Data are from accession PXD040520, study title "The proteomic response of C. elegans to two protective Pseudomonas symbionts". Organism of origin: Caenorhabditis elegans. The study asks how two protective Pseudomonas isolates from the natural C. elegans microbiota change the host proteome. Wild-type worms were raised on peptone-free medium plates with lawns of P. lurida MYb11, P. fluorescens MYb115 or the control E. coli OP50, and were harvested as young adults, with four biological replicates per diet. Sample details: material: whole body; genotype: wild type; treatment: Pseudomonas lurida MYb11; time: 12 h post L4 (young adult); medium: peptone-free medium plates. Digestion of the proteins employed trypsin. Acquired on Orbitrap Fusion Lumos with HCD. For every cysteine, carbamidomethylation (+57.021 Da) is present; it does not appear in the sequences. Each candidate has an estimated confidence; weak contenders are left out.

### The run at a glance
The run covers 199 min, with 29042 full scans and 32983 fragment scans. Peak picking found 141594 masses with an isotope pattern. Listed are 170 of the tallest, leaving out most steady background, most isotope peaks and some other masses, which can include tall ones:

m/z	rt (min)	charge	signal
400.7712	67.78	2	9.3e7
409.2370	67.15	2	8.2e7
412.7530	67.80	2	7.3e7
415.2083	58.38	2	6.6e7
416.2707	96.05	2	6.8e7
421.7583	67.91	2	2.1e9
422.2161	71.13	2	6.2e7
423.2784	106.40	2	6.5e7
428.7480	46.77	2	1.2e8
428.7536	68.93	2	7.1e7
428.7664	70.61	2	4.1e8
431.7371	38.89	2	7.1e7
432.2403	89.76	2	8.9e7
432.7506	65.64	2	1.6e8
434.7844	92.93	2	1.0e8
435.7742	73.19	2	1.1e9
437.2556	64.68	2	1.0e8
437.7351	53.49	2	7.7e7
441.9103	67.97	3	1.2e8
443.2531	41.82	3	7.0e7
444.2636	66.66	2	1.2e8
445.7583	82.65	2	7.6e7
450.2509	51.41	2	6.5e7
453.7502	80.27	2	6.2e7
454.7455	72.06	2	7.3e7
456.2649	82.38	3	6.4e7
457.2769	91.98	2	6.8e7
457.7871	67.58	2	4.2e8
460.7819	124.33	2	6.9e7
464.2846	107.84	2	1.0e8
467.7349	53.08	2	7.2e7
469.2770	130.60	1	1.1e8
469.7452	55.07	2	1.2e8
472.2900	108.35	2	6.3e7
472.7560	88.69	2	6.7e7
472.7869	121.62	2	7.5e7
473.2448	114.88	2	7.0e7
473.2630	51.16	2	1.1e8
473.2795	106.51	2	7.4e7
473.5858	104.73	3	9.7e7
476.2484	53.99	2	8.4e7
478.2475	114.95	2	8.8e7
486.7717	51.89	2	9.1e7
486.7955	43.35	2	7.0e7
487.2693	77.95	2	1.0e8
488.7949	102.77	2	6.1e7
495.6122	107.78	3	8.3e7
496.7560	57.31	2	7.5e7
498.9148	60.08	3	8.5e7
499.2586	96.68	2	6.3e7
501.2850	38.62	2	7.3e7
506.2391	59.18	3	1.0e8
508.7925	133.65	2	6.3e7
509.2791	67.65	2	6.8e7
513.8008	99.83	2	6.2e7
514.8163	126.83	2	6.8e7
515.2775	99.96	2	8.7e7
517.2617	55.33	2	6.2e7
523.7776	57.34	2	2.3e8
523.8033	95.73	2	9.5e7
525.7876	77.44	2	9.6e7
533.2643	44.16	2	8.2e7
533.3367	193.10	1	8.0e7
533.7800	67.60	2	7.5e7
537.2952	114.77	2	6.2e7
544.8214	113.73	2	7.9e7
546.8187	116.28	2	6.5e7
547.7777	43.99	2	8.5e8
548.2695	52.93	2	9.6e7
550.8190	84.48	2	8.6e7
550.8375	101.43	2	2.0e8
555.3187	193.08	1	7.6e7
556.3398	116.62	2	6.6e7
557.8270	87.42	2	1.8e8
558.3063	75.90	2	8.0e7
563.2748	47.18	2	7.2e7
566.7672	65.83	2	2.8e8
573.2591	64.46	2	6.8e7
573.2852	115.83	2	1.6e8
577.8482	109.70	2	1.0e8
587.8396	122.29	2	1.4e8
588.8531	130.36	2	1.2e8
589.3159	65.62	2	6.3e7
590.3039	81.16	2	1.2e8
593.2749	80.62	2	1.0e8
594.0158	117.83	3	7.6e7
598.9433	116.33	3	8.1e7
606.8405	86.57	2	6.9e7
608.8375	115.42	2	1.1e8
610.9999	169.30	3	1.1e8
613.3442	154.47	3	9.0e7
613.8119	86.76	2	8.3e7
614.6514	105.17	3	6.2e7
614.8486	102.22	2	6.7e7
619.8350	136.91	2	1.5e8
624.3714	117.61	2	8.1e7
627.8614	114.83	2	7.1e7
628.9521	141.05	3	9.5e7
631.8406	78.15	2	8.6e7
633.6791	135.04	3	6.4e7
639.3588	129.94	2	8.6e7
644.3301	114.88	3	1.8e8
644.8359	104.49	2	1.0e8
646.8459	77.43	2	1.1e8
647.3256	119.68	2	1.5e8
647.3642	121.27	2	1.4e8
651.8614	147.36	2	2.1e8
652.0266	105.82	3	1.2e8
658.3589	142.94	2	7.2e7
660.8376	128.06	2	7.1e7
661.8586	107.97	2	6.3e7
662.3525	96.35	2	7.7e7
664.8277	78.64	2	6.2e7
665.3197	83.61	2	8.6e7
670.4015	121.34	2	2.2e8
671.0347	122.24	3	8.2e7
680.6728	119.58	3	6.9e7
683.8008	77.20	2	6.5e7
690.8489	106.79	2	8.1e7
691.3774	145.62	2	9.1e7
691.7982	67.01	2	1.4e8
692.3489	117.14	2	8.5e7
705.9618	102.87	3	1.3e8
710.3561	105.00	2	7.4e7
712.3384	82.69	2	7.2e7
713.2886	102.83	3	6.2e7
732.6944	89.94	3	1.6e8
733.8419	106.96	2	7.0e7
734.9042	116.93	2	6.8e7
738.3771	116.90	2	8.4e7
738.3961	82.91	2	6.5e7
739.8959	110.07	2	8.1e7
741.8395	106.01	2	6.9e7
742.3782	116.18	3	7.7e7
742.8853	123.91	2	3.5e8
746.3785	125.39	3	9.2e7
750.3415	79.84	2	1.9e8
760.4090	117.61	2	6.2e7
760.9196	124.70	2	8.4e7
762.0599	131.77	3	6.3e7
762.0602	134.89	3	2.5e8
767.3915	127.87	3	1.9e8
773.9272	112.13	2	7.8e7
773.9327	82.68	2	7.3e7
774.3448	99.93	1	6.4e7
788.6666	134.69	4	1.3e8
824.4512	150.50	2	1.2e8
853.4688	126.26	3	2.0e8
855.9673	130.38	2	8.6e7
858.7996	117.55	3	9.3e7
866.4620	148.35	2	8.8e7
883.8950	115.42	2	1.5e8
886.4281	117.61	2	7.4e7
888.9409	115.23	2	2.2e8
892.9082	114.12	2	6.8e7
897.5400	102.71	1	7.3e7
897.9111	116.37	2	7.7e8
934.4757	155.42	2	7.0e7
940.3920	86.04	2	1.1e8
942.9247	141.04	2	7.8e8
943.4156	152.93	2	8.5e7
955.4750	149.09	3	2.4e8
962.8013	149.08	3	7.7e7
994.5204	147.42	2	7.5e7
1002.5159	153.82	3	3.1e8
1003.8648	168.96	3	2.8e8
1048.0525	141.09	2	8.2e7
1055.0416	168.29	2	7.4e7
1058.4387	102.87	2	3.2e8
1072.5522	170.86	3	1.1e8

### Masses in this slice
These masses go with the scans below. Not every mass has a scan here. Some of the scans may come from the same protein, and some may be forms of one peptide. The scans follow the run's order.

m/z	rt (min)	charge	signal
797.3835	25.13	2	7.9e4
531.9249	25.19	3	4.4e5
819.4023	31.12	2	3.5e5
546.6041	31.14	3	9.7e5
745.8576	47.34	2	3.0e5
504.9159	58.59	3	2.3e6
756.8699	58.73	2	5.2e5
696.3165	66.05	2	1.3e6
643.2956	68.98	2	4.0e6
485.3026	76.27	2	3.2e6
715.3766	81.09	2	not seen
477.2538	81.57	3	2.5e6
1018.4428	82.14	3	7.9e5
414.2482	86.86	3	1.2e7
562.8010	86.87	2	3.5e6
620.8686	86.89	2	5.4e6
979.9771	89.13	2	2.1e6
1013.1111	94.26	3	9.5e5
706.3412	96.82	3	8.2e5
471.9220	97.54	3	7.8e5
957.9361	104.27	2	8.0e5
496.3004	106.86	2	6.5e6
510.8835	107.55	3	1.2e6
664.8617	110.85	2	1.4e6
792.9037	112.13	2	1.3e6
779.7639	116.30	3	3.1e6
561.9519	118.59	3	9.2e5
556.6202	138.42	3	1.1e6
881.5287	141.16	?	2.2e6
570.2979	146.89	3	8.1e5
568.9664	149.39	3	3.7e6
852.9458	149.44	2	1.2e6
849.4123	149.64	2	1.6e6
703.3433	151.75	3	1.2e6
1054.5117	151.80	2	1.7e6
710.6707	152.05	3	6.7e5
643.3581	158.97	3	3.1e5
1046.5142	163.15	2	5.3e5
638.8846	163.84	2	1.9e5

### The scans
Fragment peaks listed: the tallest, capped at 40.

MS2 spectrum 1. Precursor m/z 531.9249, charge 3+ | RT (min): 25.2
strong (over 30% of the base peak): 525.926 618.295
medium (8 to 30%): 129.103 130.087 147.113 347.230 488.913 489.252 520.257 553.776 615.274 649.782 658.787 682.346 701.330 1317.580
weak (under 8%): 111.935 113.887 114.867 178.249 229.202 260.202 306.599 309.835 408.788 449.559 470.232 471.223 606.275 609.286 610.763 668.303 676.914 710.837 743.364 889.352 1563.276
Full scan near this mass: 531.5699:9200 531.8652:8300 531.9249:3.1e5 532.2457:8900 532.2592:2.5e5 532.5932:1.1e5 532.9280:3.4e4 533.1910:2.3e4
Possible identities: {"ETKEETREEDSIK": "99%"}
Peak labels:
  525.926 precursor-H2O^3
  618.295 y_10^2
  489.252 y_8^2
  147.113 y_1
  129.103 y_1-H2O
  682.346 y_11^2
  658.787 b_11-H2O^2
  615.274 b_10-H2O^2
  488.913 y_12^3
  130.087 y_1-NH3
  553.776 y_9^2
  347.230 y_3
  470.232 b_4-H2O
  609.286 y_10-H2O^2
  260.202 y_2

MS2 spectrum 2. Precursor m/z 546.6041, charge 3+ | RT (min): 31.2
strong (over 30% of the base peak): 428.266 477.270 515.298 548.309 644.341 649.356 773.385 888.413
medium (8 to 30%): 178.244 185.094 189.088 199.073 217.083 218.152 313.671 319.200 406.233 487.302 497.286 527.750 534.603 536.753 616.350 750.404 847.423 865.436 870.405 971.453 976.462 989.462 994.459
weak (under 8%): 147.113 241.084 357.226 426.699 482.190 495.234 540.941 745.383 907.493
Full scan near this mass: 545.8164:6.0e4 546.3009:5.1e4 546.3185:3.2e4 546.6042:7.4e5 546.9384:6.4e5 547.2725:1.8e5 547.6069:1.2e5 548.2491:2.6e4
Possible identities: {"RVTASEEDTTAASTAK": "99%"}
Peak labels:
  644.341 b_6
  548.309 y_6
  888.413 b_8
  649.356 y_7
  477.270 y_5
  515.298 b_5
  773.385 b_7
  428.266 b_4
  865.436 y_9
  750.404 y_8
  497.286 b_5-H2O
  406.233 y_4
  536.753 b_10-H2O^2
  847.423 y_9-H2O
  971.453 b_9-H2O
  217.083 internal-SE
  616.350 a_6
  989.462 b_9
  199.073 internal-SE-H2O
  319.200 y_3
  870.405 b_8-H2O
  218.152 y_2
  976.462 y_10-H2O
  189.088 internal-ST
  313.671 b_6-H2O^2
  487.302 a_5
  495.234 b_9^2
  147.113 y_1
  357.226 b_3

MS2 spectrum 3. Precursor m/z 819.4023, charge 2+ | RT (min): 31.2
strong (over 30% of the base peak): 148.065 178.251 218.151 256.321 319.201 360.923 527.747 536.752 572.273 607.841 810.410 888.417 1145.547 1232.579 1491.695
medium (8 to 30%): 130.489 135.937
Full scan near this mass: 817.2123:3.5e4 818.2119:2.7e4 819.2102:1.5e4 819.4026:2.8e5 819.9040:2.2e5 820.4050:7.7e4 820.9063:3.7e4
Same neutral mass as scan 2, at another charge and at about the same time. The peaks in common include that scan's b_8, y_2 and y_3.
Possible identities: {"RVTASEEDTTAASTAK": "90%"}
Peak labels:
  572.273 b_11-H2O^2
  536.752 b_10-H2O^2
  1232.579 b_12
  810.410 precursor-H2O^2
  1491.695 b_15
  888.417 b_8
  319.201 y_3
  218.151 y_2

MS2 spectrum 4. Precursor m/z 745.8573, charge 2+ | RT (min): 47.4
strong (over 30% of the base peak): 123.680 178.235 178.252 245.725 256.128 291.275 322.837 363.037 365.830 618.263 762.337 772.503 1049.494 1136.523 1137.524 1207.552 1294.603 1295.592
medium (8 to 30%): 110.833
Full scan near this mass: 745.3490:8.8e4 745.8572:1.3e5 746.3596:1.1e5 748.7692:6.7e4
Possible identities: {"VPSASSSIESNEQR": "90%"}
Peak labels:
  1137.524 y_10 13C
  1136.523 y_10
  1294.603 y_12
  762.337 y_6
  1207.552 y_11
  1049.494 y_9

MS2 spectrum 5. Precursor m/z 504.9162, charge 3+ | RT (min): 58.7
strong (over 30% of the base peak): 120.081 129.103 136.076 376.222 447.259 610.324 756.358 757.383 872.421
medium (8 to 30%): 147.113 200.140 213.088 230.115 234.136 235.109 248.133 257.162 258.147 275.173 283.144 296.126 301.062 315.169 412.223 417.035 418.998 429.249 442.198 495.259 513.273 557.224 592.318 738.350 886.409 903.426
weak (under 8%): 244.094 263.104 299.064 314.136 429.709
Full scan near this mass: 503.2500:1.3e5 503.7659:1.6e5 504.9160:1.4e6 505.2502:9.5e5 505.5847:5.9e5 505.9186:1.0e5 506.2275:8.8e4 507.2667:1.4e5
Possible identities: {"AKDPTQDFYATQK": "99%"}
Peak labels:
  610.324 y_5
  447.259 y_4
  756.358 b_7
  376.222 y_3
  872.421 y_7
  120.081 imm F
  136.076 imm Y
  129.103 y_1-H2O
  258.147 y_2-NH3
  235.109 internal-YA
  315.169 b_3
  429.249 y_4-H2O
  275.173 y_2
  442.198 internal-DPTQ
  495.259 b_5-H2O
  200.140 b_2
  248.133 b_5-H2O^2
  230.115 internal-TQ
  903.426 b_8
  257.162 y_2-H2O
  513.273 b_5
  147.113 y_1
  412.223 b_4
  738.350 b_7-H2O
  296.126 internal-DPT-H2O
  592.318 y_5-H2O
  213.088 internal-DP
  314.136 internal-DPT
  244.094 internal-QD
  263.104 internal-DF

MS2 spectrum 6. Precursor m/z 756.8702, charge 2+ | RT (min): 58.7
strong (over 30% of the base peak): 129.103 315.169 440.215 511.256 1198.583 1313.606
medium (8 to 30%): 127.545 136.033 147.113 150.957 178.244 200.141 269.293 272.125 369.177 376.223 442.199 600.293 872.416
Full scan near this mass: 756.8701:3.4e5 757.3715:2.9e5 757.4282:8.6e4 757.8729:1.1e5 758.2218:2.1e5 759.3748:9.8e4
The same neutral mass as scan 5, at another charge and at about the same time. Shared peaks include scan 5's b_2, b_3, y_1, y_3 and y_7.
Possible identities: {"AKDPTQDFYATQK": "90%"}
Peak labels:
  1198.583 y_10
  1313.606 y_11
  129.103 y_1-H2O
  315.169 b_3
  200.141 b_2
  872.416 y_7
  376.223 y_3
  442.199 internal-DPTQ
  147.113 y_1

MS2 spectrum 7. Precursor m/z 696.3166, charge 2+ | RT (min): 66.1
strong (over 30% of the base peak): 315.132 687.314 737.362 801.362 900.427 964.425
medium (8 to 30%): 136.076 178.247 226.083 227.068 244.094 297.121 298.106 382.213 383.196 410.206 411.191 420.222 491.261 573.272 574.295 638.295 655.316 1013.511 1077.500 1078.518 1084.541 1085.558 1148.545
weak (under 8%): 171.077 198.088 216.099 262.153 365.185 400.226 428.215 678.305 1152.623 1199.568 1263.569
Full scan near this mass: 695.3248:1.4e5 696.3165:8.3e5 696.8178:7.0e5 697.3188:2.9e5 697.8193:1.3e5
Possible identities: {"QDAIYYM[Oxidation]AGTSR": "99%"}
Peak labels:
  900.427 y_8-CH4SO
  964.425 y_8
  315.132 b_3
  801.362 y_7
  737.362 y_7-CH4SO
  687.314 precursor-H2O^2
  1084.541 y_10-CH4SO
  491.261 y_5
  638.295 y_6
  244.094 b_2
  1013.511 y_9-CH4SO
  1148.545 y_10
  574.295 y_6-CH4SO
  411.191 b_4-NH3
  1077.500 y_9
  297.121 b_3-H2O
  226.083 b_2-H2O
  298.106 b_3-NH3
  420.222 y_4
  410.206 b_4-H2O
  136.076 imm Y
  573.272 b_5-H2O
  227.068 b_2-NH3
  262.153 y_2
  1263.569 y_11
  428.215 b_4
  1199.568 y_11-CH4SO
  216.099 a_2

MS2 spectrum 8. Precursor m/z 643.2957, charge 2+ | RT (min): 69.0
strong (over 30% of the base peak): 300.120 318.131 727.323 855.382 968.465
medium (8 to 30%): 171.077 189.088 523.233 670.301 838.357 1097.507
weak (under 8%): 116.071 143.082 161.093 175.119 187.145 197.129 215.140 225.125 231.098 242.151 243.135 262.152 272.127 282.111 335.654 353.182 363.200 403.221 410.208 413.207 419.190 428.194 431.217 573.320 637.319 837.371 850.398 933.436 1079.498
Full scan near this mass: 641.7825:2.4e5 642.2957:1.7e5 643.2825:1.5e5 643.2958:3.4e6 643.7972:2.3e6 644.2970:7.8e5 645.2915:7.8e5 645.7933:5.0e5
Possible identities: {"STEIQGFCTSR": "99%"}
Peak labels:
  727.323 y_6
  855.382 y_7
  300.120 b_3-H2O
  968.465 y_8
  318.131 b_3
  171.077 b_2-H2O
  838.357 y_7-NH3
  1097.507 y_9
  523.233 y_4
  189.088 b_2
  670.301 y_5
  215.140 internal-EI-CO
  837.371 y_7-H2O
  363.200 y_3
  431.217 b_4
  419.190 y_7-H2O^2
  161.093 a_2
  175.119 y_1
  403.221 a_4
  262.152 y_2
  1079.498 y_9-H2O
  413.207 b_4-H2O
  242.151 internal-IQ
  428.194 y_7^2
  243.135 internal-EI
  225.125 internal-EI-H2O
  231.098 internal-TE
  335.654 y_5^2

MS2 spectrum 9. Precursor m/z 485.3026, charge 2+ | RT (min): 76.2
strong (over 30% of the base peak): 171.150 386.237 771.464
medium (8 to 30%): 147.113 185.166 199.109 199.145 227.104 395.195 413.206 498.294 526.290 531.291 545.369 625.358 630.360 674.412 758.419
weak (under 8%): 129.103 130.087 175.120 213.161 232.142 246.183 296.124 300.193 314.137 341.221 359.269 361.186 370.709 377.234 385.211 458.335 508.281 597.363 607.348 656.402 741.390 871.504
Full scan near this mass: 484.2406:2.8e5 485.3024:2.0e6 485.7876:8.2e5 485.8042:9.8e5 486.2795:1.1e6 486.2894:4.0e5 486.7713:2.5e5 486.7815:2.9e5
Possible identities: {"VVPESVIVK": "99%"}
Peak labels:
  386.237 y_7^2
  771.464 y_7
  171.150 a_2
  526.290 internal-PESVI
  413.206 internal-VPES
  674.412 y_6
  545.369 y_5
  199.145 b_2
  227.104 internal-PE
  185.166 internal-VI-CO
  625.358 internal-PESVIV
  199.109 internal-PE-CO
  147.113 y_1
  314.137 internal-PES
  246.183 y_2
  359.269 y_3
  129.103 y_1-H2O
  213.161 internal-VI
  300.193 internal-SVI
  130.087 y_1-NH3
  656.402 y_6-H2O
  377.234 y_7-H2O^2
  296.124 internal-PES-H2O
  458.335 y_4

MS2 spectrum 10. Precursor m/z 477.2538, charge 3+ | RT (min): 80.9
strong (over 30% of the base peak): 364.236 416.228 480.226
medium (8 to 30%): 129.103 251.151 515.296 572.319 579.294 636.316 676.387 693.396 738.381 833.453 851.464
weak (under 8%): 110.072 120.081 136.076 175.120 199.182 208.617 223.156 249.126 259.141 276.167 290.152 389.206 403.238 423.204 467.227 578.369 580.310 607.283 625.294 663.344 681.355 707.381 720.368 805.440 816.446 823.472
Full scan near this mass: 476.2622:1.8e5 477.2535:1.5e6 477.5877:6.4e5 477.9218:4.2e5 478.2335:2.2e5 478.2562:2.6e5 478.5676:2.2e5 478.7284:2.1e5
Possible identities: {"LLHITDTGVGM[Oxidation]TR": "99%"}
Peak labels:
  480.226 y_4
  416.228 y_4-CH4SO
  364.236 b_3
  851.464 b_8
  636.316 y_6
  833.453 b_8-H2O
  572.319 y_6-CH4SO
  579.294 y_5
  515.296 y_5-CH4SO
  693.396 b_6
  251.151 internal-LH
  276.167 y_2
  175.120 y_1
  110.072 imm H
  467.227 internal-HITD
  223.156 internal-LH-CO
  290.152 y_5^2
  423.204 y_3
  823.472 a_8
  578.369 b_5
  199.182 a_2
  259.141 y_2-NH3

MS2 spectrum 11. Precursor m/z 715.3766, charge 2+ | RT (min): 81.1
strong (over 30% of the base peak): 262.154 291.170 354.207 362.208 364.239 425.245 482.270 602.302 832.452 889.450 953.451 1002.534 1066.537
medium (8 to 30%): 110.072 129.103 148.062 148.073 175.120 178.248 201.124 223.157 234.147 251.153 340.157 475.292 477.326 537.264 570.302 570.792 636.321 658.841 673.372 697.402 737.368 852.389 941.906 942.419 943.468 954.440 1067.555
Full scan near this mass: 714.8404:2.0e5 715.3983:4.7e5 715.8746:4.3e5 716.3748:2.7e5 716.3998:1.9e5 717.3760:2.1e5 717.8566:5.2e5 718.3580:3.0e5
Same neutral mass as scan 10, at another charge and at about the same time. Shared peaks include that scan's b_3, y_1 and y_6.
Possible identities: {"LLHITDTGVGM[Oxidation]TR": "99%"}
Peak labels:
  364.239 b_3
  889.450 y_9-CH4SO
  953.451 y_9
  602.302 y_11^2
  1066.537 y_10
  1002.534 y_10-CH4SO
  673.372 y_7-CH4SO
  570.302 y_11-CH4SO^2
  737.368 y_7
  110.072 imm H
  175.120 y_1
  636.321 y_6
  658.841 y_12^2
  477.326 b_4
  852.389 y_8

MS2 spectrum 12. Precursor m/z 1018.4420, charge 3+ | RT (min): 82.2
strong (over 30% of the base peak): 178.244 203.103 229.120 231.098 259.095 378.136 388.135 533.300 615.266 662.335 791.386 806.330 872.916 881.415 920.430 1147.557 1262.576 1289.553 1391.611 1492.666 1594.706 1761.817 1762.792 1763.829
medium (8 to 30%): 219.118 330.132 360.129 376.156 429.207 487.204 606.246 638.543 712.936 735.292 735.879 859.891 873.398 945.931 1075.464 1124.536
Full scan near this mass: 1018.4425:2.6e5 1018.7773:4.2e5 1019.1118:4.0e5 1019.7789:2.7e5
Possible identities: {"TEM[Oxidation]VEEAVEEEPATTEDGAVEEEKEEK": "99%"}
Peak labels:
  881.415 y_16^2
  1147.557 y_10
  1761.817 y_16
  378.136 b_3
  920.430 y_7
  1262.576 y_11
  1492.666 y_13
  662.335 y_5
  231.098 b_2
  533.300 y_4
  259.095 internal-EE
  791.386 y_6
  203.103 y_3^2
  1391.611 y_12
  615.266 internal-PATTED
  806.330 b_7
  229.120 internal-VE
  388.135 internal-EEE
  945.931 y_17^2
  376.156 internal-EM[Oxidation]V
  606.246 b_5
  735.292 b_6
  487.204 internal-VEEE
  330.132 internal-EEA
  360.129 b_3-H2O

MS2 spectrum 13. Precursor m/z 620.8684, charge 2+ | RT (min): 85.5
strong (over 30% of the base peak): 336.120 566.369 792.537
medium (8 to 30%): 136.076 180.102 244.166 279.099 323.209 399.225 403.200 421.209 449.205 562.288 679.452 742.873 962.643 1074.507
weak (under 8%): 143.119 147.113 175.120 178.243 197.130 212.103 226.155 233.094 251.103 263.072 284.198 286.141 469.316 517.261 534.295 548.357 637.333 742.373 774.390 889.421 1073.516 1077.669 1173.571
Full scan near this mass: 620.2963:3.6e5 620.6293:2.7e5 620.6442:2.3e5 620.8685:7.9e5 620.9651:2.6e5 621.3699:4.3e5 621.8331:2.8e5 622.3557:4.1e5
Possible identities: {"YDGIILPPKPK": "99%"}
Peak labels:
  566.369 y_5
  792.537 y_7
  336.120 b_3
  679.452 y_6
  323.209 internal-PPK
  421.209 a_4
  449.205 b_4
  962.643 y_9
  279.099 b_2
  136.076 imm Y
  399.225 internal-DGII
  562.288 b_5
  244.166 y_2
  286.141 internal-DGI
  1077.669 y_10
  469.316 y_4
  534.295 a_5
  251.103 a_2
  284.198 internal-GII
  147.113 y_1
  226.155 y_2-H2O

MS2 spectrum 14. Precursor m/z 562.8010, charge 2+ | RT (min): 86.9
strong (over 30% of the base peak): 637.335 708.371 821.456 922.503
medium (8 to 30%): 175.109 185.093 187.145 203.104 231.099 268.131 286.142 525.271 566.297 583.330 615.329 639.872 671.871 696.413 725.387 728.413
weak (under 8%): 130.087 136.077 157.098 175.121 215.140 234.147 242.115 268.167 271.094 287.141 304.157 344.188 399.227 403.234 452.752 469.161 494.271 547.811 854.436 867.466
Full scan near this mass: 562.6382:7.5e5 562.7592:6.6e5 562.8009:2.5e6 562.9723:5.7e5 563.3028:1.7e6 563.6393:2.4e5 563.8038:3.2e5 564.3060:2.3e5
Possible identities: {"TTTLAAYVER": "99%"}
Peak labels:
  708.371 y_6
  922.503 y_8
  637.335 y_5
  821.456 b_8
  286.142 b_3-H2O
  566.297 y_4
  203.104 b_2
  175.109 a_2
  185.093 b_2-H2O
  187.145 internal-TL-CO
  215.140 internal-TL
  399.227 b_4-H2O
  452.752 y_8-H2O^2
  304.157 y_2
  403.234 y_3
  175.121 y_1
  136.077 imm Y
  287.141 y_2-NH3

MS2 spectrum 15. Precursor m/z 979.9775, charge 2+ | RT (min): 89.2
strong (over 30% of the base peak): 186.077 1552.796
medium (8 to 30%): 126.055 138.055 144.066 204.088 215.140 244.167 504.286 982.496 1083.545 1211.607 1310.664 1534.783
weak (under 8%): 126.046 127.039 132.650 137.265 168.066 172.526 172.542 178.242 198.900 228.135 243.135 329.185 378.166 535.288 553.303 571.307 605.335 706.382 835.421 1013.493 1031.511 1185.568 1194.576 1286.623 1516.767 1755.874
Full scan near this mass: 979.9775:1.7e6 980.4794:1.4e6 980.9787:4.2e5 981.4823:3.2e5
Possible identities: {"EIVQTFETTPYPK with O-linked sugar of composition HexNAc2 (+406.159 Da) (unlocalised)": "90%"}
Peak labels:
  1552.796 Y0
  186.077 oxonium HexNAc-H2O
  204.088 oxonium HexNAc
  504.286 y_4
  1083.545 y_9
  144.066 oxonium HexNAc fragment
  138.055 oxonium HexNAc fragment
  982.496 y_8
  1211.607 y_10
  1310.664 y_11
  244.167 y_2
  215.140 a_2
  706.382 y_6
  243.135 b_2
  835.421 y_7
  605.335 y_5
  1031.511 b_9-H2O
  168.066 oxonium HexNAc-2H2O
  1755.874 Y1
  1194.576 y_10-NH3
  553.303 b_5-H2O
  228.135 internal-VQ
  571.307 b_5
  329.185 internal-VQT
  378.166 internal-TFE

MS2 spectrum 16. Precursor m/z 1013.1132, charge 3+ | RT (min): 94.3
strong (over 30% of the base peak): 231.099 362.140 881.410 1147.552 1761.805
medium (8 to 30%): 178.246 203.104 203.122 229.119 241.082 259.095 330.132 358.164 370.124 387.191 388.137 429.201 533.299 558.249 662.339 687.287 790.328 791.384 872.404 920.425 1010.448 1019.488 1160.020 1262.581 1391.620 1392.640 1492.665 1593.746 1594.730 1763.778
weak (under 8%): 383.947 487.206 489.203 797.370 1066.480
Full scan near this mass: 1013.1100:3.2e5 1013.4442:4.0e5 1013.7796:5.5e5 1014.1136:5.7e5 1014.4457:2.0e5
Against scan 12, the neutral mass is about 15.99 Da lighter. The peaks in common include scan 12's y_6, y_7, y_10, y_11, y_12, y_13, y_16 and y_16^2. Moved by the same mass: that scan's b_3 to 362.140, b_7 to 790.328.
Possible identities: {"TEMVEEAVEEEPATTEDGAVEEEKEEK": "99%"}
Peak labels:
  231.099 b_2
  881.410 y_16^2
  362.140 b_3
  1761.805 y_16
  1147.552 y_10
  203.104 y_3^2
  1262.581 y_11
  259.095 internal-EE
  920.425 y_7
  429.201 internal-VEEA
  229.119 internal-VE
  1492.665 y_13
  1019.488 y_8
  1391.620 y_12
  358.164 internal-VEE
  330.132 internal-EEA
  388.137 internal-EEE
  241.082 internal-EE-H2O
  791.384 y_6
  533.299 y_4
  662.339 y_5
  1010.448 y_18^2
  872.404 y_16-H2O^2
  790.328 b_7
  1160.020 y_21^2
  387.191 y_3-H2O
  370.124 internal-EEE-H2O
  797.370 y_14^2
  487.206 internal-VEEE
  489.203 internal-EMVE

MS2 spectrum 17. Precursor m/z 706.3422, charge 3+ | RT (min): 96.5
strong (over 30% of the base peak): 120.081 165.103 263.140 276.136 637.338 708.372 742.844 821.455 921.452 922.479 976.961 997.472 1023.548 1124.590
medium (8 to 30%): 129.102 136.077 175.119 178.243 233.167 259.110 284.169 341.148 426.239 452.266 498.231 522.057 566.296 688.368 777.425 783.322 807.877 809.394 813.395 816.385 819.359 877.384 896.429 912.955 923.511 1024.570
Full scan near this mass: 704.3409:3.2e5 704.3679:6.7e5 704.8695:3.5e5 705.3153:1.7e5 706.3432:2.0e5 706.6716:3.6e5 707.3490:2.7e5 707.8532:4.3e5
Compared with scan 14, the neutral mass is about 992.42 Da heavier. The peaks in common include that scan's y_1, y_4, y_5 and y_6.
Possible identities: {"FQSSNDADKTTTLAAYVER": "90%"}
Peak labels:
  921.452 y_17^2
  708.372 y_6
  120.081 imm F
  637.338 y_5
  263.140 internal-YV
  1023.548 y_9
  1124.590 y_10
  276.136 b_2
  976.961 y_18-NH3^2
  821.455 y_7
  259.110 b_2-NH3
  566.296 y_4
  175.119 y_1
  136.077 imm Y

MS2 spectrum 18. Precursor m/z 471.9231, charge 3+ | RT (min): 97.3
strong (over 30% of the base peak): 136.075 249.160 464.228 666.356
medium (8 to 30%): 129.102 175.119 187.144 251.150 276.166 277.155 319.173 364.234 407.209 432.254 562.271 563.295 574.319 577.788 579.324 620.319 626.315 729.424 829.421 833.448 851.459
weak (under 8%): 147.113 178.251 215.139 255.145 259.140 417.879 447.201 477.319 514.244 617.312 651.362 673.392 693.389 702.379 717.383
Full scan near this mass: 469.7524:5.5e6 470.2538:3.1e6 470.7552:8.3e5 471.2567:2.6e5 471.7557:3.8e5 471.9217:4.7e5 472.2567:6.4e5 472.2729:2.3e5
Compared with scan 11, this peptide measures about 15.99 Da lighter. The peaks in common include scan 11's b_3, b_4 and y_1. Shifted by that mass: scan 11's y_6 to 620.319.
Possible identities: {"LLHITDTGVGMTR": "99%"}
Peak labels:
  464.228 y_4
  364.234 b_3
  851.459 b_8
  175.119 y_1
  276.166 y_2
  563.295 y_5
  620.319 y_6
  833.448 b_8-H2O
  407.209 y_3
  477.319 b_4
  259.140 y_2-NH3
  693.389 b_6
  447.201 y_4-NH3

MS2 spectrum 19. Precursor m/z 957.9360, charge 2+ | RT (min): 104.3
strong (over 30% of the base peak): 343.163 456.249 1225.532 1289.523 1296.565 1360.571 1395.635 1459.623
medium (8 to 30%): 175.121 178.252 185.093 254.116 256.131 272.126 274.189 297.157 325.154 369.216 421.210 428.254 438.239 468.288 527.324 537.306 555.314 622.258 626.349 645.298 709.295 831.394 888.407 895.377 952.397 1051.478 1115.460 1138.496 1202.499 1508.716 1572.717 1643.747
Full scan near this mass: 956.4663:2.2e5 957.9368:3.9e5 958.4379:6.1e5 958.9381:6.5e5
Possible identities: {"SPSALVASSYGWSGNM[Oxidation]ER": "99%"}
Peak labels:
  1296.565 y_12-CH4SO
  1395.635 y_13-CH4SO
  1360.571 y_12
  1225.532 y_11-CH4SO
  456.249 b_5
  1459.623 y_13
  1289.523 y_11
  343.163 b_4
  1202.499 y_10
  1138.496 y_10-CH4SO
  428.254 a_5
  325.154 b_4-H2O
  254.116 b_3-H2O
  952.397 y_8
  1115.460 y_9
  438.239 b_5-H2O
  1508.716 y_14-CH4SO
  527.324 a_6
  369.216 internal-PSAL
  555.314 b_6
  272.126 b_3
  256.131 internal-PSA
  1572.717 y_14
  175.121 y_1
  895.377 y_7
  709.295 y_6
  622.258 y_5
  1643.747 y_15
  626.349 b_7
  537.306 b_6-H2O
  185.093 b_2
  645.298 y_6-CH4SO

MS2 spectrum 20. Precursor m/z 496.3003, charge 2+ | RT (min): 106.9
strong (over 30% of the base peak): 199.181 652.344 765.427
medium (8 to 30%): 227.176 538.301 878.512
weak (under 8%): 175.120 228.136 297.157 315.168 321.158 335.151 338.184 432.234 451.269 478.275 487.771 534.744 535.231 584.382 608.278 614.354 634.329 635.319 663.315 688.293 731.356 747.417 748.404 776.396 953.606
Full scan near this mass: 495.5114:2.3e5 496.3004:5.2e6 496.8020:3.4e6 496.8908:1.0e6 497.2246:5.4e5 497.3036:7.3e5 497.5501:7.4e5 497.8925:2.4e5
Possible identities: {"LIINSLYR": "99%"}
Peak labels:
  765.427 y_6
  199.181 a_2
  652.344 y_5
  227.176 b_2
  538.301 y_4
  878.512 y_7
  748.404 y_6-NH3
  635.319 y_5-NH3
  175.120 y_1
  321.158 y_2-NH3
  315.168 internal-INS
  338.184 y_2
  451.269 y_3
  747.417 y_6-H2O
  228.136 internal-IN
  634.329 y_5-H2O
  297.157 internal-INS-H2O

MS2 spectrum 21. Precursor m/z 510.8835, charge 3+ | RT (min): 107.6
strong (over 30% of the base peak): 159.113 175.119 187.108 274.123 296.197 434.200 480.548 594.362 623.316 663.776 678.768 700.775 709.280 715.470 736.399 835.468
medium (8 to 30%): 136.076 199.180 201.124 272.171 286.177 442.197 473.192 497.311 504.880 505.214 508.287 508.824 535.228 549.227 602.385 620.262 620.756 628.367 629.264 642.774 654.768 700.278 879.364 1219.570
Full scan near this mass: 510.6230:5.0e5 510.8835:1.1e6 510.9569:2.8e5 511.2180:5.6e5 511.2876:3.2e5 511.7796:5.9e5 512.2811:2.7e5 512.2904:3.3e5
Possible identities: {"LCLNICVGESGDR with a calcium ion in place of two protons (+37.947 Da) (unlocalised)": "40%"}
Peak labels:
  175.119 y_1
  709.280 y_12^2
  434.200 y_4
  274.123 b_2
  620.262 y_11-H2O^2
  629.264 y_11^2
  505.214 precursor-NH3^3
  700.278 y_12-H2O^2
  504.880 precursor-H2O^3
  473.192 y_12^3
  620.756 y_11-NH3^2

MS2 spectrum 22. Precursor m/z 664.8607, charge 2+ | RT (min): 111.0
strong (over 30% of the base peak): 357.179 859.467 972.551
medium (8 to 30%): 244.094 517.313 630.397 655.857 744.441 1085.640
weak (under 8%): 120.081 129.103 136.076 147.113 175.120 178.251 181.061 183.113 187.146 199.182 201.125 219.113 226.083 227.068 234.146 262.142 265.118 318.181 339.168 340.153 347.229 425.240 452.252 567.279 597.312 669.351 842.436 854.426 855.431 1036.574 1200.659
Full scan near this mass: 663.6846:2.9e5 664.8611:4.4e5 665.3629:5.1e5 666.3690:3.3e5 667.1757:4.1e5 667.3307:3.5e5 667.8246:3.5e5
Possible identities: {"QDLIN[Deamidated]NLGTIAR": "95%"}
Peak labels:
  859.467 y_8
  357.179 b_3
  972.551 y_9
  744.441 y_7
  244.094 b_2
  655.857 precursor-H2O^2
  517.313 y_5
  1085.640 y_10
  630.397 y_6
  842.436 y_8-NH3
  339.168 b_3-H2O
  226.083 b_2-H2O
  1200.659 y_11
  340.153 b_3-NH3
  175.120 y_1
  567.279 b_5-H2O
  227.068 b_2-NH3
  452.252 b_4-H2O

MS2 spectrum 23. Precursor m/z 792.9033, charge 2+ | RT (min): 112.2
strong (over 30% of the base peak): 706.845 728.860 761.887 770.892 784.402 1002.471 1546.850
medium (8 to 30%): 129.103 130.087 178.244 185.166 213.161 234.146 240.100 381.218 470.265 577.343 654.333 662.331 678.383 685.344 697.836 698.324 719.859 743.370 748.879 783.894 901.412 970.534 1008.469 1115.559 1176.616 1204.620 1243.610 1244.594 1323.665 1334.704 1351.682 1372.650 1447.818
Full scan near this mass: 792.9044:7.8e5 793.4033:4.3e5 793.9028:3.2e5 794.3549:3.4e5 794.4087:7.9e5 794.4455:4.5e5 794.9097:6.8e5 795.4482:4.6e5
Possible identities: unidentified

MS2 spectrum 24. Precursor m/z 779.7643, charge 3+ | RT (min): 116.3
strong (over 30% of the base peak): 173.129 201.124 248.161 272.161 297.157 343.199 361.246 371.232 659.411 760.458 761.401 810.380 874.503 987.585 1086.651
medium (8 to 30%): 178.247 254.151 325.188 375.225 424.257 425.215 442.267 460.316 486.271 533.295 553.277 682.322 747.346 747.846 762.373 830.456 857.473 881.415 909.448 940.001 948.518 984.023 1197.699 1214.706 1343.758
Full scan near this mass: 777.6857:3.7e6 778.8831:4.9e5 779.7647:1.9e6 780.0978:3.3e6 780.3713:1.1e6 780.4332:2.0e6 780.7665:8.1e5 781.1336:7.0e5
Possible identities: {"TVAVAPAQQQEQVLNTAQVLTK": "99%"}
Peak labels:
  987.585 y_9
  272.161 b_3
  874.503 y_8
  173.129 a_2
  201.124 b_2
  361.246 y_3
  371.232 b_4
  659.411 y_6
  760.458 y_7
  297.157 internal-PAQ
  248.161 y_2
  1086.651 y_10
  424.257 b_5-H2O
  948.518 y_17^2
  442.267 b_5
  682.322 internal-PAQQQE
  1214.706 y_11
  460.316 y_4
  254.151 b_3-H2O
  425.215 internal-PAQQ
  1197.699 y_11-NH3
  553.277 internal-PAQQQ
  940.001 y_17-NH3^2
  857.473 y_8-NH3
  1343.758 y_12

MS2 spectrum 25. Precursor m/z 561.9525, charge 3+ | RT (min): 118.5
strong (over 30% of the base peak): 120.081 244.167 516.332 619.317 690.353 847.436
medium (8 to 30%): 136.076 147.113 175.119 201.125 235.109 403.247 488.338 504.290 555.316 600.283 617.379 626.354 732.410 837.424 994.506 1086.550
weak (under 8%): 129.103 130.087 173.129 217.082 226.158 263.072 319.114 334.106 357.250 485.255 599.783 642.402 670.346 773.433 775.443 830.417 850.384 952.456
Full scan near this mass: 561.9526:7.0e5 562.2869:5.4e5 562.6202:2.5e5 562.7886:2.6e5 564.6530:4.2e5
Possible identities: {"RVFITDDFADM[Oxidation]LPK": "99%"}
Peak labels:
  847.436 b_7
  690.353 y_6
  120.081 b_2-NH3^2
  516.332 b_4
  244.167 y_2
  619.317 y_5
  403.247 b_3
  732.410 b_6
  626.354 y_6-CH4SO
  617.379 b_5
  488.338 a_4
  837.424 y_7
  555.316 y_5-CH4SO
  994.506 b_8
  504.290 y_4
  147.113 y_1
  952.456 y_8
  129.103 y_1-H2O
  226.158 y_2-H2O
  217.082 internal-TD
  357.250 y_3
  830.417 b_7-NH3
  130.087 y_1-NH3
  263.072 internal-DM[Oxidation]

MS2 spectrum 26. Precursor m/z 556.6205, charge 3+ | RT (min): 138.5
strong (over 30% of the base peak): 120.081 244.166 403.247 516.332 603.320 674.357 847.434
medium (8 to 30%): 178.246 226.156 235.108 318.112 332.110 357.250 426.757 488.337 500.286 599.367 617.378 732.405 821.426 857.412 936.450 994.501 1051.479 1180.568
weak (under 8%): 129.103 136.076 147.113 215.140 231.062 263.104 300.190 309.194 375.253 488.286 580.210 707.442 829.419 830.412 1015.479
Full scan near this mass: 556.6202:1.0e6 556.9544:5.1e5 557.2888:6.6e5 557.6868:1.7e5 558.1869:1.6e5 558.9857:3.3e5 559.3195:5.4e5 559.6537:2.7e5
Relative to scan 25, this peptide measures about 16.00 Da lighter. The peaks in common include scan 25's b_4, b_5, b_6, b_7, b_8, y_1, y_2 and y_3. Shifted by that mass: that scan's y_5 to 603.320, y_6 to 674.357, y_7 to 821.426, y_8 to 936.450.
Possible identities: {"RVFITDDFADMLPK": "99%"}
Peak labels:
  847.434 b_7
  244.166 y_2
  516.332 b_4
  674.357 y_6
  120.081 b_2-NH3^2
  603.320 y_5
  403.247 b_3
  732.405 b_6
  821.426 y_7
  617.378 b_5
  488.337 a_4
  235.108 internal-DF-CO
  226.156 y_2-H2O
  1180.568 b_10
  332.110 internal-TDD
  357.250 y_3
  599.367 b_5-H2O
  994.501 b_8
  1051.479 y_9
  318.112 internal-ADM
  936.450 y_8
  375.253 a_3
  147.113 y_1
  830.412 b_7-NH3
  215.140 internal-IT
  231.062 internal-DD
  829.419 b_7-H2O
  129.103 y_1-H2O
  309.194 b_5^2
  263.104 internal-DF
  300.190 b_5-H2O^2

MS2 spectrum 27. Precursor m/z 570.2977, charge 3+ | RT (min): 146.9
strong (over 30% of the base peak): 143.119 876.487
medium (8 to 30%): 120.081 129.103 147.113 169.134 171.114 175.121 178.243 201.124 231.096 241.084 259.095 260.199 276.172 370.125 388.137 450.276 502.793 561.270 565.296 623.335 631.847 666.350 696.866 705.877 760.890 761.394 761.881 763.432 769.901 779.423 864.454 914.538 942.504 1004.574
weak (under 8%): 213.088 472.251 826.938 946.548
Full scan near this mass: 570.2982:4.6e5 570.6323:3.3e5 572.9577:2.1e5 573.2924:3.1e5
Possible identities: {"GLEEEFKPLTDW[Trp->Kynurenin]LK": "90%"}
Peak labels:
  876.487 y_7
  143.119 a_2
  129.103 y_1-H2O
  769.901 y_12^2
  761.394 y_12-NH3^2
  120.081 imm F
  276.172 internal-FK
  760.890 y_12-H2O^2
  171.114 b_2
  147.113 y_1
  631.847 y_10-H2O^2
  1004.574 y_8
  666.350 y_5
  231.096 internal-EE-CO
  696.866 y_11-NH3^2
  388.137 internal-EEE
  502.793 y_8^2
  259.095 internal-EE
  779.423 y_6
  370.125 internal-EEE-H2O
  260.199 y_2
  565.296 y_4
  241.084 internal-EE-H2O
  450.276 y_3

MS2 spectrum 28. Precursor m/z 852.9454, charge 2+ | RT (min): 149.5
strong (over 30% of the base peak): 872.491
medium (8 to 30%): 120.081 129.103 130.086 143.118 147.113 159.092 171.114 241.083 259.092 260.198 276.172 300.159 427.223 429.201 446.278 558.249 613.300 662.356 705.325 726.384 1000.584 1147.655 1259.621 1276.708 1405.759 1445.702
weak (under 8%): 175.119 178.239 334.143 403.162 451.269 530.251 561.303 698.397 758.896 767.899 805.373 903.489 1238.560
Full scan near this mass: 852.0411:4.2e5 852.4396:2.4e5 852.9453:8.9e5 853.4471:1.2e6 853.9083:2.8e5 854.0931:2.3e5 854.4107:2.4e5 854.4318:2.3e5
Relative to scan 27, the neutral mass is about 4.00 Da lighter. The peaks in common include scan 27's b_2, y_1 and y_2. Shifted by that mass: that scan's y_3 to 446.278, y_4 to 561.303, y_5 to 662.356, y_7 to 872.491, y_8 to 1000.584.
Possible identities: {"GLEEEFKPLTDWLK": "99%"}
Peak labels:
  872.491 y_7
  1147.655 y_9
  1000.584 y_8
  1259.621 b_11
  171.114 b_2
  129.103 y_1-H2O
  159.092 imm W
  446.278 y_3
  143.118 a_2
  260.198 y_2
  147.113 y_1
  276.172 internal-FK
  1276.708 y_10
  613.300 internal-PLTDW
  558.249 b_5
  726.384 internal-PLTDWL
  300.159 b_3
  1445.702 b_12
  120.081 imm F
  429.201 b_4
  427.223 internal-PLTD
  241.083 internal-EE-H2O
  662.356 y_5
  1405.759 y_11
  130.086 y_1-NH3
  259.092 internal-EE
  561.303 y_4
  767.899 y_12^2
  403.162 internal-TDW
  530.251 a_5
  758.896 y_12-H2O^2

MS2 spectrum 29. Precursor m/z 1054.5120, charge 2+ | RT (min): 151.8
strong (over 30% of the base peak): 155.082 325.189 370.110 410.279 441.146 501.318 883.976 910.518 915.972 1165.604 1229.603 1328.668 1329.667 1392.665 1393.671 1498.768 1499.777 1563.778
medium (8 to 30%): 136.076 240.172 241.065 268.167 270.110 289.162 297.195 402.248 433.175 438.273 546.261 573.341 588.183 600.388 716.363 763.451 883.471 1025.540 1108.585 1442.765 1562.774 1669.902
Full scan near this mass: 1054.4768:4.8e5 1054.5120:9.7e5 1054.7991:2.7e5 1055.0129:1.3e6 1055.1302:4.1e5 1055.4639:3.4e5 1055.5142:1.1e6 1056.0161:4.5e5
Possible identities: {"YDPGIGIYGM[Oxidation]DFYVVLNR": "99%"}
Peak labels:
  1329.667 y_11-CH4SO 13C
  1499.777 y_13-CH4SO 13C
  1328.668 y_11-CH4SO
  1165.604 y_10-CH4SO
  1498.768 y_13-CH4SO
  325.189 internal-PGIG
  910.518 y_7
  1393.671 y_11 13C
  1563.778 y_13 13C
  1392.665 y_11
  501.318 y_4
  1229.603 y_10
  402.248 y_3
  268.167 internal-PGI
  1562.774 y_13
  1025.540 y_8
  763.451 y_6
  433.175 b_4
  438.273 internal-PGIGI
  1108.585 y_9-CH4SO
  270.110 internal-DPG
  716.363 b_7
  289.162 y_2
  136.076 imm Y
  546.261 b_5
  600.388 y_5

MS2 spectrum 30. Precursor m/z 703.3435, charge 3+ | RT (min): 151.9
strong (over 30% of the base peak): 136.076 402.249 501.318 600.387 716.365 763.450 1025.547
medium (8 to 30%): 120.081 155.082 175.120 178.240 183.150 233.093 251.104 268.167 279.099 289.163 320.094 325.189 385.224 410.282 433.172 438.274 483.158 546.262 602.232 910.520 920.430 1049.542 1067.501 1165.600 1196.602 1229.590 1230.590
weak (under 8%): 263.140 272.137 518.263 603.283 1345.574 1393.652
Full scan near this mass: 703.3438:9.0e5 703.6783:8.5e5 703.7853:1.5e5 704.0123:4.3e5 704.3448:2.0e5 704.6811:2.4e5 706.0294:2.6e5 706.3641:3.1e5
Same neutral mass as scan 29, at another charge and at about the same time. Recurring here: that scan's b_7, y_2, y_3, y_4, y_5, y_6, y_7 and y_8.
Possible identities: {"YDPGIGIYGM[Oxidation]DFYVVLNR": "99%"}
Peak labels:
  763.450 y_6
  600.387 y_5
  501.318 y_4
  402.249 y_3
  136.076 imm Y
  716.365 b_7
  1025.547 y_8
  483.158 internal-YGM[Oxidation]D
  120.081 imm F
  546.262 b_5
  325.189 internal-PGIG
  175.120 y_1
  268.167 internal-PGI
  289.163 y_2
  910.520 y_7
  438.274 internal-PGIGI
  320.094 internal-GM[Oxidation]D
  1165.600 y_10-CH4SO
  155.082 internal-PG
  279.099 b_2
  433.172 b_4
  385.224 y_3-NH3
  251.104 a_2
  263.140 internal-YV
  272.137 y_2-NH3
  603.283 b_6
  518.263 a_5
  1345.574 b_12

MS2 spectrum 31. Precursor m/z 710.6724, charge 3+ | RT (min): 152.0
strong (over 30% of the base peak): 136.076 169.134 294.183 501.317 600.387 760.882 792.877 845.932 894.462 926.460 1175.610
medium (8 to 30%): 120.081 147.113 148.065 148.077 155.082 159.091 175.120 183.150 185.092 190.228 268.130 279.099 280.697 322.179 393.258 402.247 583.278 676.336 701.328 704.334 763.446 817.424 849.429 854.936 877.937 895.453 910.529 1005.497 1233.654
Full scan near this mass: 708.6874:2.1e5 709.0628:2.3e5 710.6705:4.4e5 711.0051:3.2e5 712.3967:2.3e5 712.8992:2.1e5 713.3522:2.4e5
Compared with scan 29, this peptide measures about 21.99 Da heavier. Shared peaks include scan 29's y_3, y_4, y_5, y_6 and y_7.
Possible identities: {"YDPGIGIYGM[Oxidation]DFYVVLNR + a sodium ion in place of a proton (+21.982 Da) (site open)": "80%", "YDP[Oxidation]GIGIYGMDFYVVLNR + a sodium ion in place of a proton (+21.982 Da) (site open)": "10%"}
These differ only in where the modification sits.
Peak labels for the first candidate:
  894.462 y_16-CH4SO^2
  926.460 y_16^2
  760.882 y_13-CH4SO^2
  792.877 y_13^2
  136.076 imm Y
  501.317 y_4
  845.932 y_15-CH4SO^2
  600.387 y_5
  877.937 y_15^2
  402.247 y_3
  279.099 b_2
  763.446 y_6
  120.081 imm F
  817.424 y_14-CH4SO^2
  910.529 y_7
  849.429 y_14^2
  175.120 y_1

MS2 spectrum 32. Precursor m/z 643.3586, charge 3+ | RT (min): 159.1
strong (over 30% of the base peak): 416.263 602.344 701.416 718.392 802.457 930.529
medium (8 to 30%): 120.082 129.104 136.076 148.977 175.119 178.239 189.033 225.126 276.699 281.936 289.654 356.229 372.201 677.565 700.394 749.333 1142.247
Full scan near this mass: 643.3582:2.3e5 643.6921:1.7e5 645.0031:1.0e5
Possible identities: {"VSLTEAVINAQTVWGALR": "90%"}
Peak labels:
  602.344 y_5
  802.457 y_7
  701.416 y_6
  930.529 y_8
  416.263 y_4
  175.119 y_1
  700.394 b_7

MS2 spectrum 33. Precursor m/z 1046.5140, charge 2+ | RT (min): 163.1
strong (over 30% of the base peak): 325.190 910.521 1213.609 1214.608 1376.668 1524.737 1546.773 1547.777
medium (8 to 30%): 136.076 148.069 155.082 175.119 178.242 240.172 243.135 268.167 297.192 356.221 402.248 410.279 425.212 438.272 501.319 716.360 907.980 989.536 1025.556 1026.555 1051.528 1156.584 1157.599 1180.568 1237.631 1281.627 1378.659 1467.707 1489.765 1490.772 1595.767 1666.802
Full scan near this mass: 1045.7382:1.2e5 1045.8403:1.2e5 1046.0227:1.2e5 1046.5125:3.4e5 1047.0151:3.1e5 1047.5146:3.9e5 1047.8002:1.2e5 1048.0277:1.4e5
Relative to scan 30, the neutral mass is about 16.00 Da lighter. The peaks in common include that scan's b_7, y_1, y_3, y_4, y_7 and y_8.
Possible identities: {"YDPGIGIYGMDFYVVLNR": "99%"}
Peak labels:
  1376.668 y_11
  1546.773 y_13
  1214.608 y_10 13C
  1213.609 y_10
  325.190 internal-PGIG
  910.521 y_7
  268.167 internal-PGI
  1490.772 y_12 13C
  175.119 y_1
  501.319 y_4
  438.272 internal-PGIGI
  402.248 y_3
  1156.584 y_9
  1489.765 y_12
  1026.555 y_8 13C
  716.360 b_7
  1025.556 y_8
  136.076 imm Y

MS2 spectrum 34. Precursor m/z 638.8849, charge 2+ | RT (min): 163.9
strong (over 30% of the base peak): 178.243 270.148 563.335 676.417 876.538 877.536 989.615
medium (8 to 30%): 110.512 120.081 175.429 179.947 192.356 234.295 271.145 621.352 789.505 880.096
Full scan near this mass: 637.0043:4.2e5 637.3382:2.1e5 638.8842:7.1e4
Possible identities: {"SSLLSIIQFLR": "99%"}
Peak labels:
  877.536 y_7 13C
  876.538 y_7
  989.615 y_8
  676.417 y_5
  270.148 b_3-H2O
  563.335 y_4
  120.081 imm F
  789.505 y_6

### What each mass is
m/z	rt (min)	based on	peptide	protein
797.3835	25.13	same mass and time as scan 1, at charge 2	ETKEETREEDSIK	enpl-1
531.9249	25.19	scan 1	ETKEETREEDSIK	enpl-1
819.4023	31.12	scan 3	RVTASEEDTTAASTAK	enpl-1
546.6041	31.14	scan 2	RVTASEEDTTAASTAK	enpl-1
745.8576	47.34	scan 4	VPSASSSIESNEQR	Prion-like-(Q/N-rich)-domain-bearing protein (Q23447)
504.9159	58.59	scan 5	AKDPTQDFYATQK	enpl-1
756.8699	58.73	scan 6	AKDPTQDFYATQK	enpl-1
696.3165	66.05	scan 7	QDAIYYM[Oxidation]AGTSR	enpl-1
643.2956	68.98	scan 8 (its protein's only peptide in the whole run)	STEIQGFCTSR	CLIP domain-containing serine protease (Q9N3I0) (rests on one peptide)
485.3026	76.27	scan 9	VVPESVIVK	Prion-like-(Q/N-rich)-domain-bearing protein (Q23447)
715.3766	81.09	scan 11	LLHITDTGVGM[Oxidation]TR	enpl-1
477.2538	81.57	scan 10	LLHITDTGVGM[Oxidation]TR	enpl-1
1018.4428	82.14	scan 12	TEM[Oxidation]VEEAVEEEPATTEDGAVEEEKEEK	enpl-1
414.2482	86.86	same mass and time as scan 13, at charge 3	YDGIILPPKPK	rpl-11.1 (or a close relative)
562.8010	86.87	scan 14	TTTLAAYVER	enpl-1
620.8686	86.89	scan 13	YDGIILPPKPK	rpl-11.1 (or a close relative)
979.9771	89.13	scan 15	EIVQTFETTPYPK plus O-linked sugar of composition HexNAc2 (+406.159 Da), site not determined	Prion-like-(Q/N-rich)-domain-bearing protein (Q23447)
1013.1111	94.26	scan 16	TEMVEEAVEEEPATTEDGAVEEEKEEK	enpl-1
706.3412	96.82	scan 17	FQSSNDADKTTTLAAYVER	enpl-1
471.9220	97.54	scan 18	LLHITDTGVGMTR	enpl-1
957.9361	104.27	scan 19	SPSALVASSYGWSGNM[Oxidation]ER	enpl-1
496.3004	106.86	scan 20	LIINSLYR	enpl-1
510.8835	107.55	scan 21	LCLNICVGESGDR plus a calcium ion in place of two protons (+37.947 Da), site not determined (only a guess)	rpl-11.1 (or a close relative), if the peptide is right
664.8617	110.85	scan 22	QDLIN[Deamidated]NLGTIAR	enpl-1
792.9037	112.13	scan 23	no label	-
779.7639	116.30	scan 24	TVAVAPAQQQEQVLNTAQVLTK	Prion-like-(Q/N-rich)-domain-bearing protein (Q23447)
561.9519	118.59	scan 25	RVFITDDFADM[Oxidation]LPK	enpl-1
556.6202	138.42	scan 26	RVFITDDFADMLPK	enpl-1
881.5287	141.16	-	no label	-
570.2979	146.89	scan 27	GLEEEFKPLTDW[Trp->Kynurenin]LK	enpl-1
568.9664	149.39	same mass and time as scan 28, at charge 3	GLEEEFKPLTDWLK	enpl-1
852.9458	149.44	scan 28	GLEEEFKPLTDWLK	enpl-1
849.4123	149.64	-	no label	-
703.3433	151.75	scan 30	YDPGIGIYGM[Oxidation]DFYVVLNR	rpl-11.1
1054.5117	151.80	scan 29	YDPGIGIYGM[Oxidation]DFYVVLNR	rpl-11.1
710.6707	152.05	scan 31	YDPGIGIYGM[Oxidation]DFYVVLNR, carrying a sodium ion in place of a proton (+21.982 Da) at an undetermined site (site uncertain)	rpl-11.1
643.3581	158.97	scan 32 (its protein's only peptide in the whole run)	VSLTEAVINAQTVWGALR	hex-1 (rests on one peptide)
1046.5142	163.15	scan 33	YDPGIGIYGMDFYVVLNR	rpl-11.1
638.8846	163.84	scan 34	SSLLSIIQFLR	ubr-4

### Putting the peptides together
- Scans 1, 2, 3, 5, 6, 7, 10, 11, 12, 14, 16, 17, 18, 19, 20, 22, 25, 26, 27 and 28: 13 peptides of Endoplasmin homolog (enpl-1, Q22235). These scans cover residues 33-45, 76-83, 132-156, 274-300, 393-406, 489-507, 512-523, 587-600, 620-637, 647-659 and 677-692 of its 760 residues.
- Scans 4, 9, 15 and 24: 4 peptides of Prion-like-(Q/N-rich)-domain-bearing protein (CELE_ZK180.6, Q23447). These scans cover residues 149-170 and 248-283 of its 701 residues.
- Scans 13, 29, 30, 31 and 33: 2 peptides of Large ribosomal subunit protein uL5A (rpl-11.1, Q94300). These scans cover residues 126-143 and 177-187 of its 196 residues. 1 of the peptides could also come from a close relative. Scan 21 may belong here too.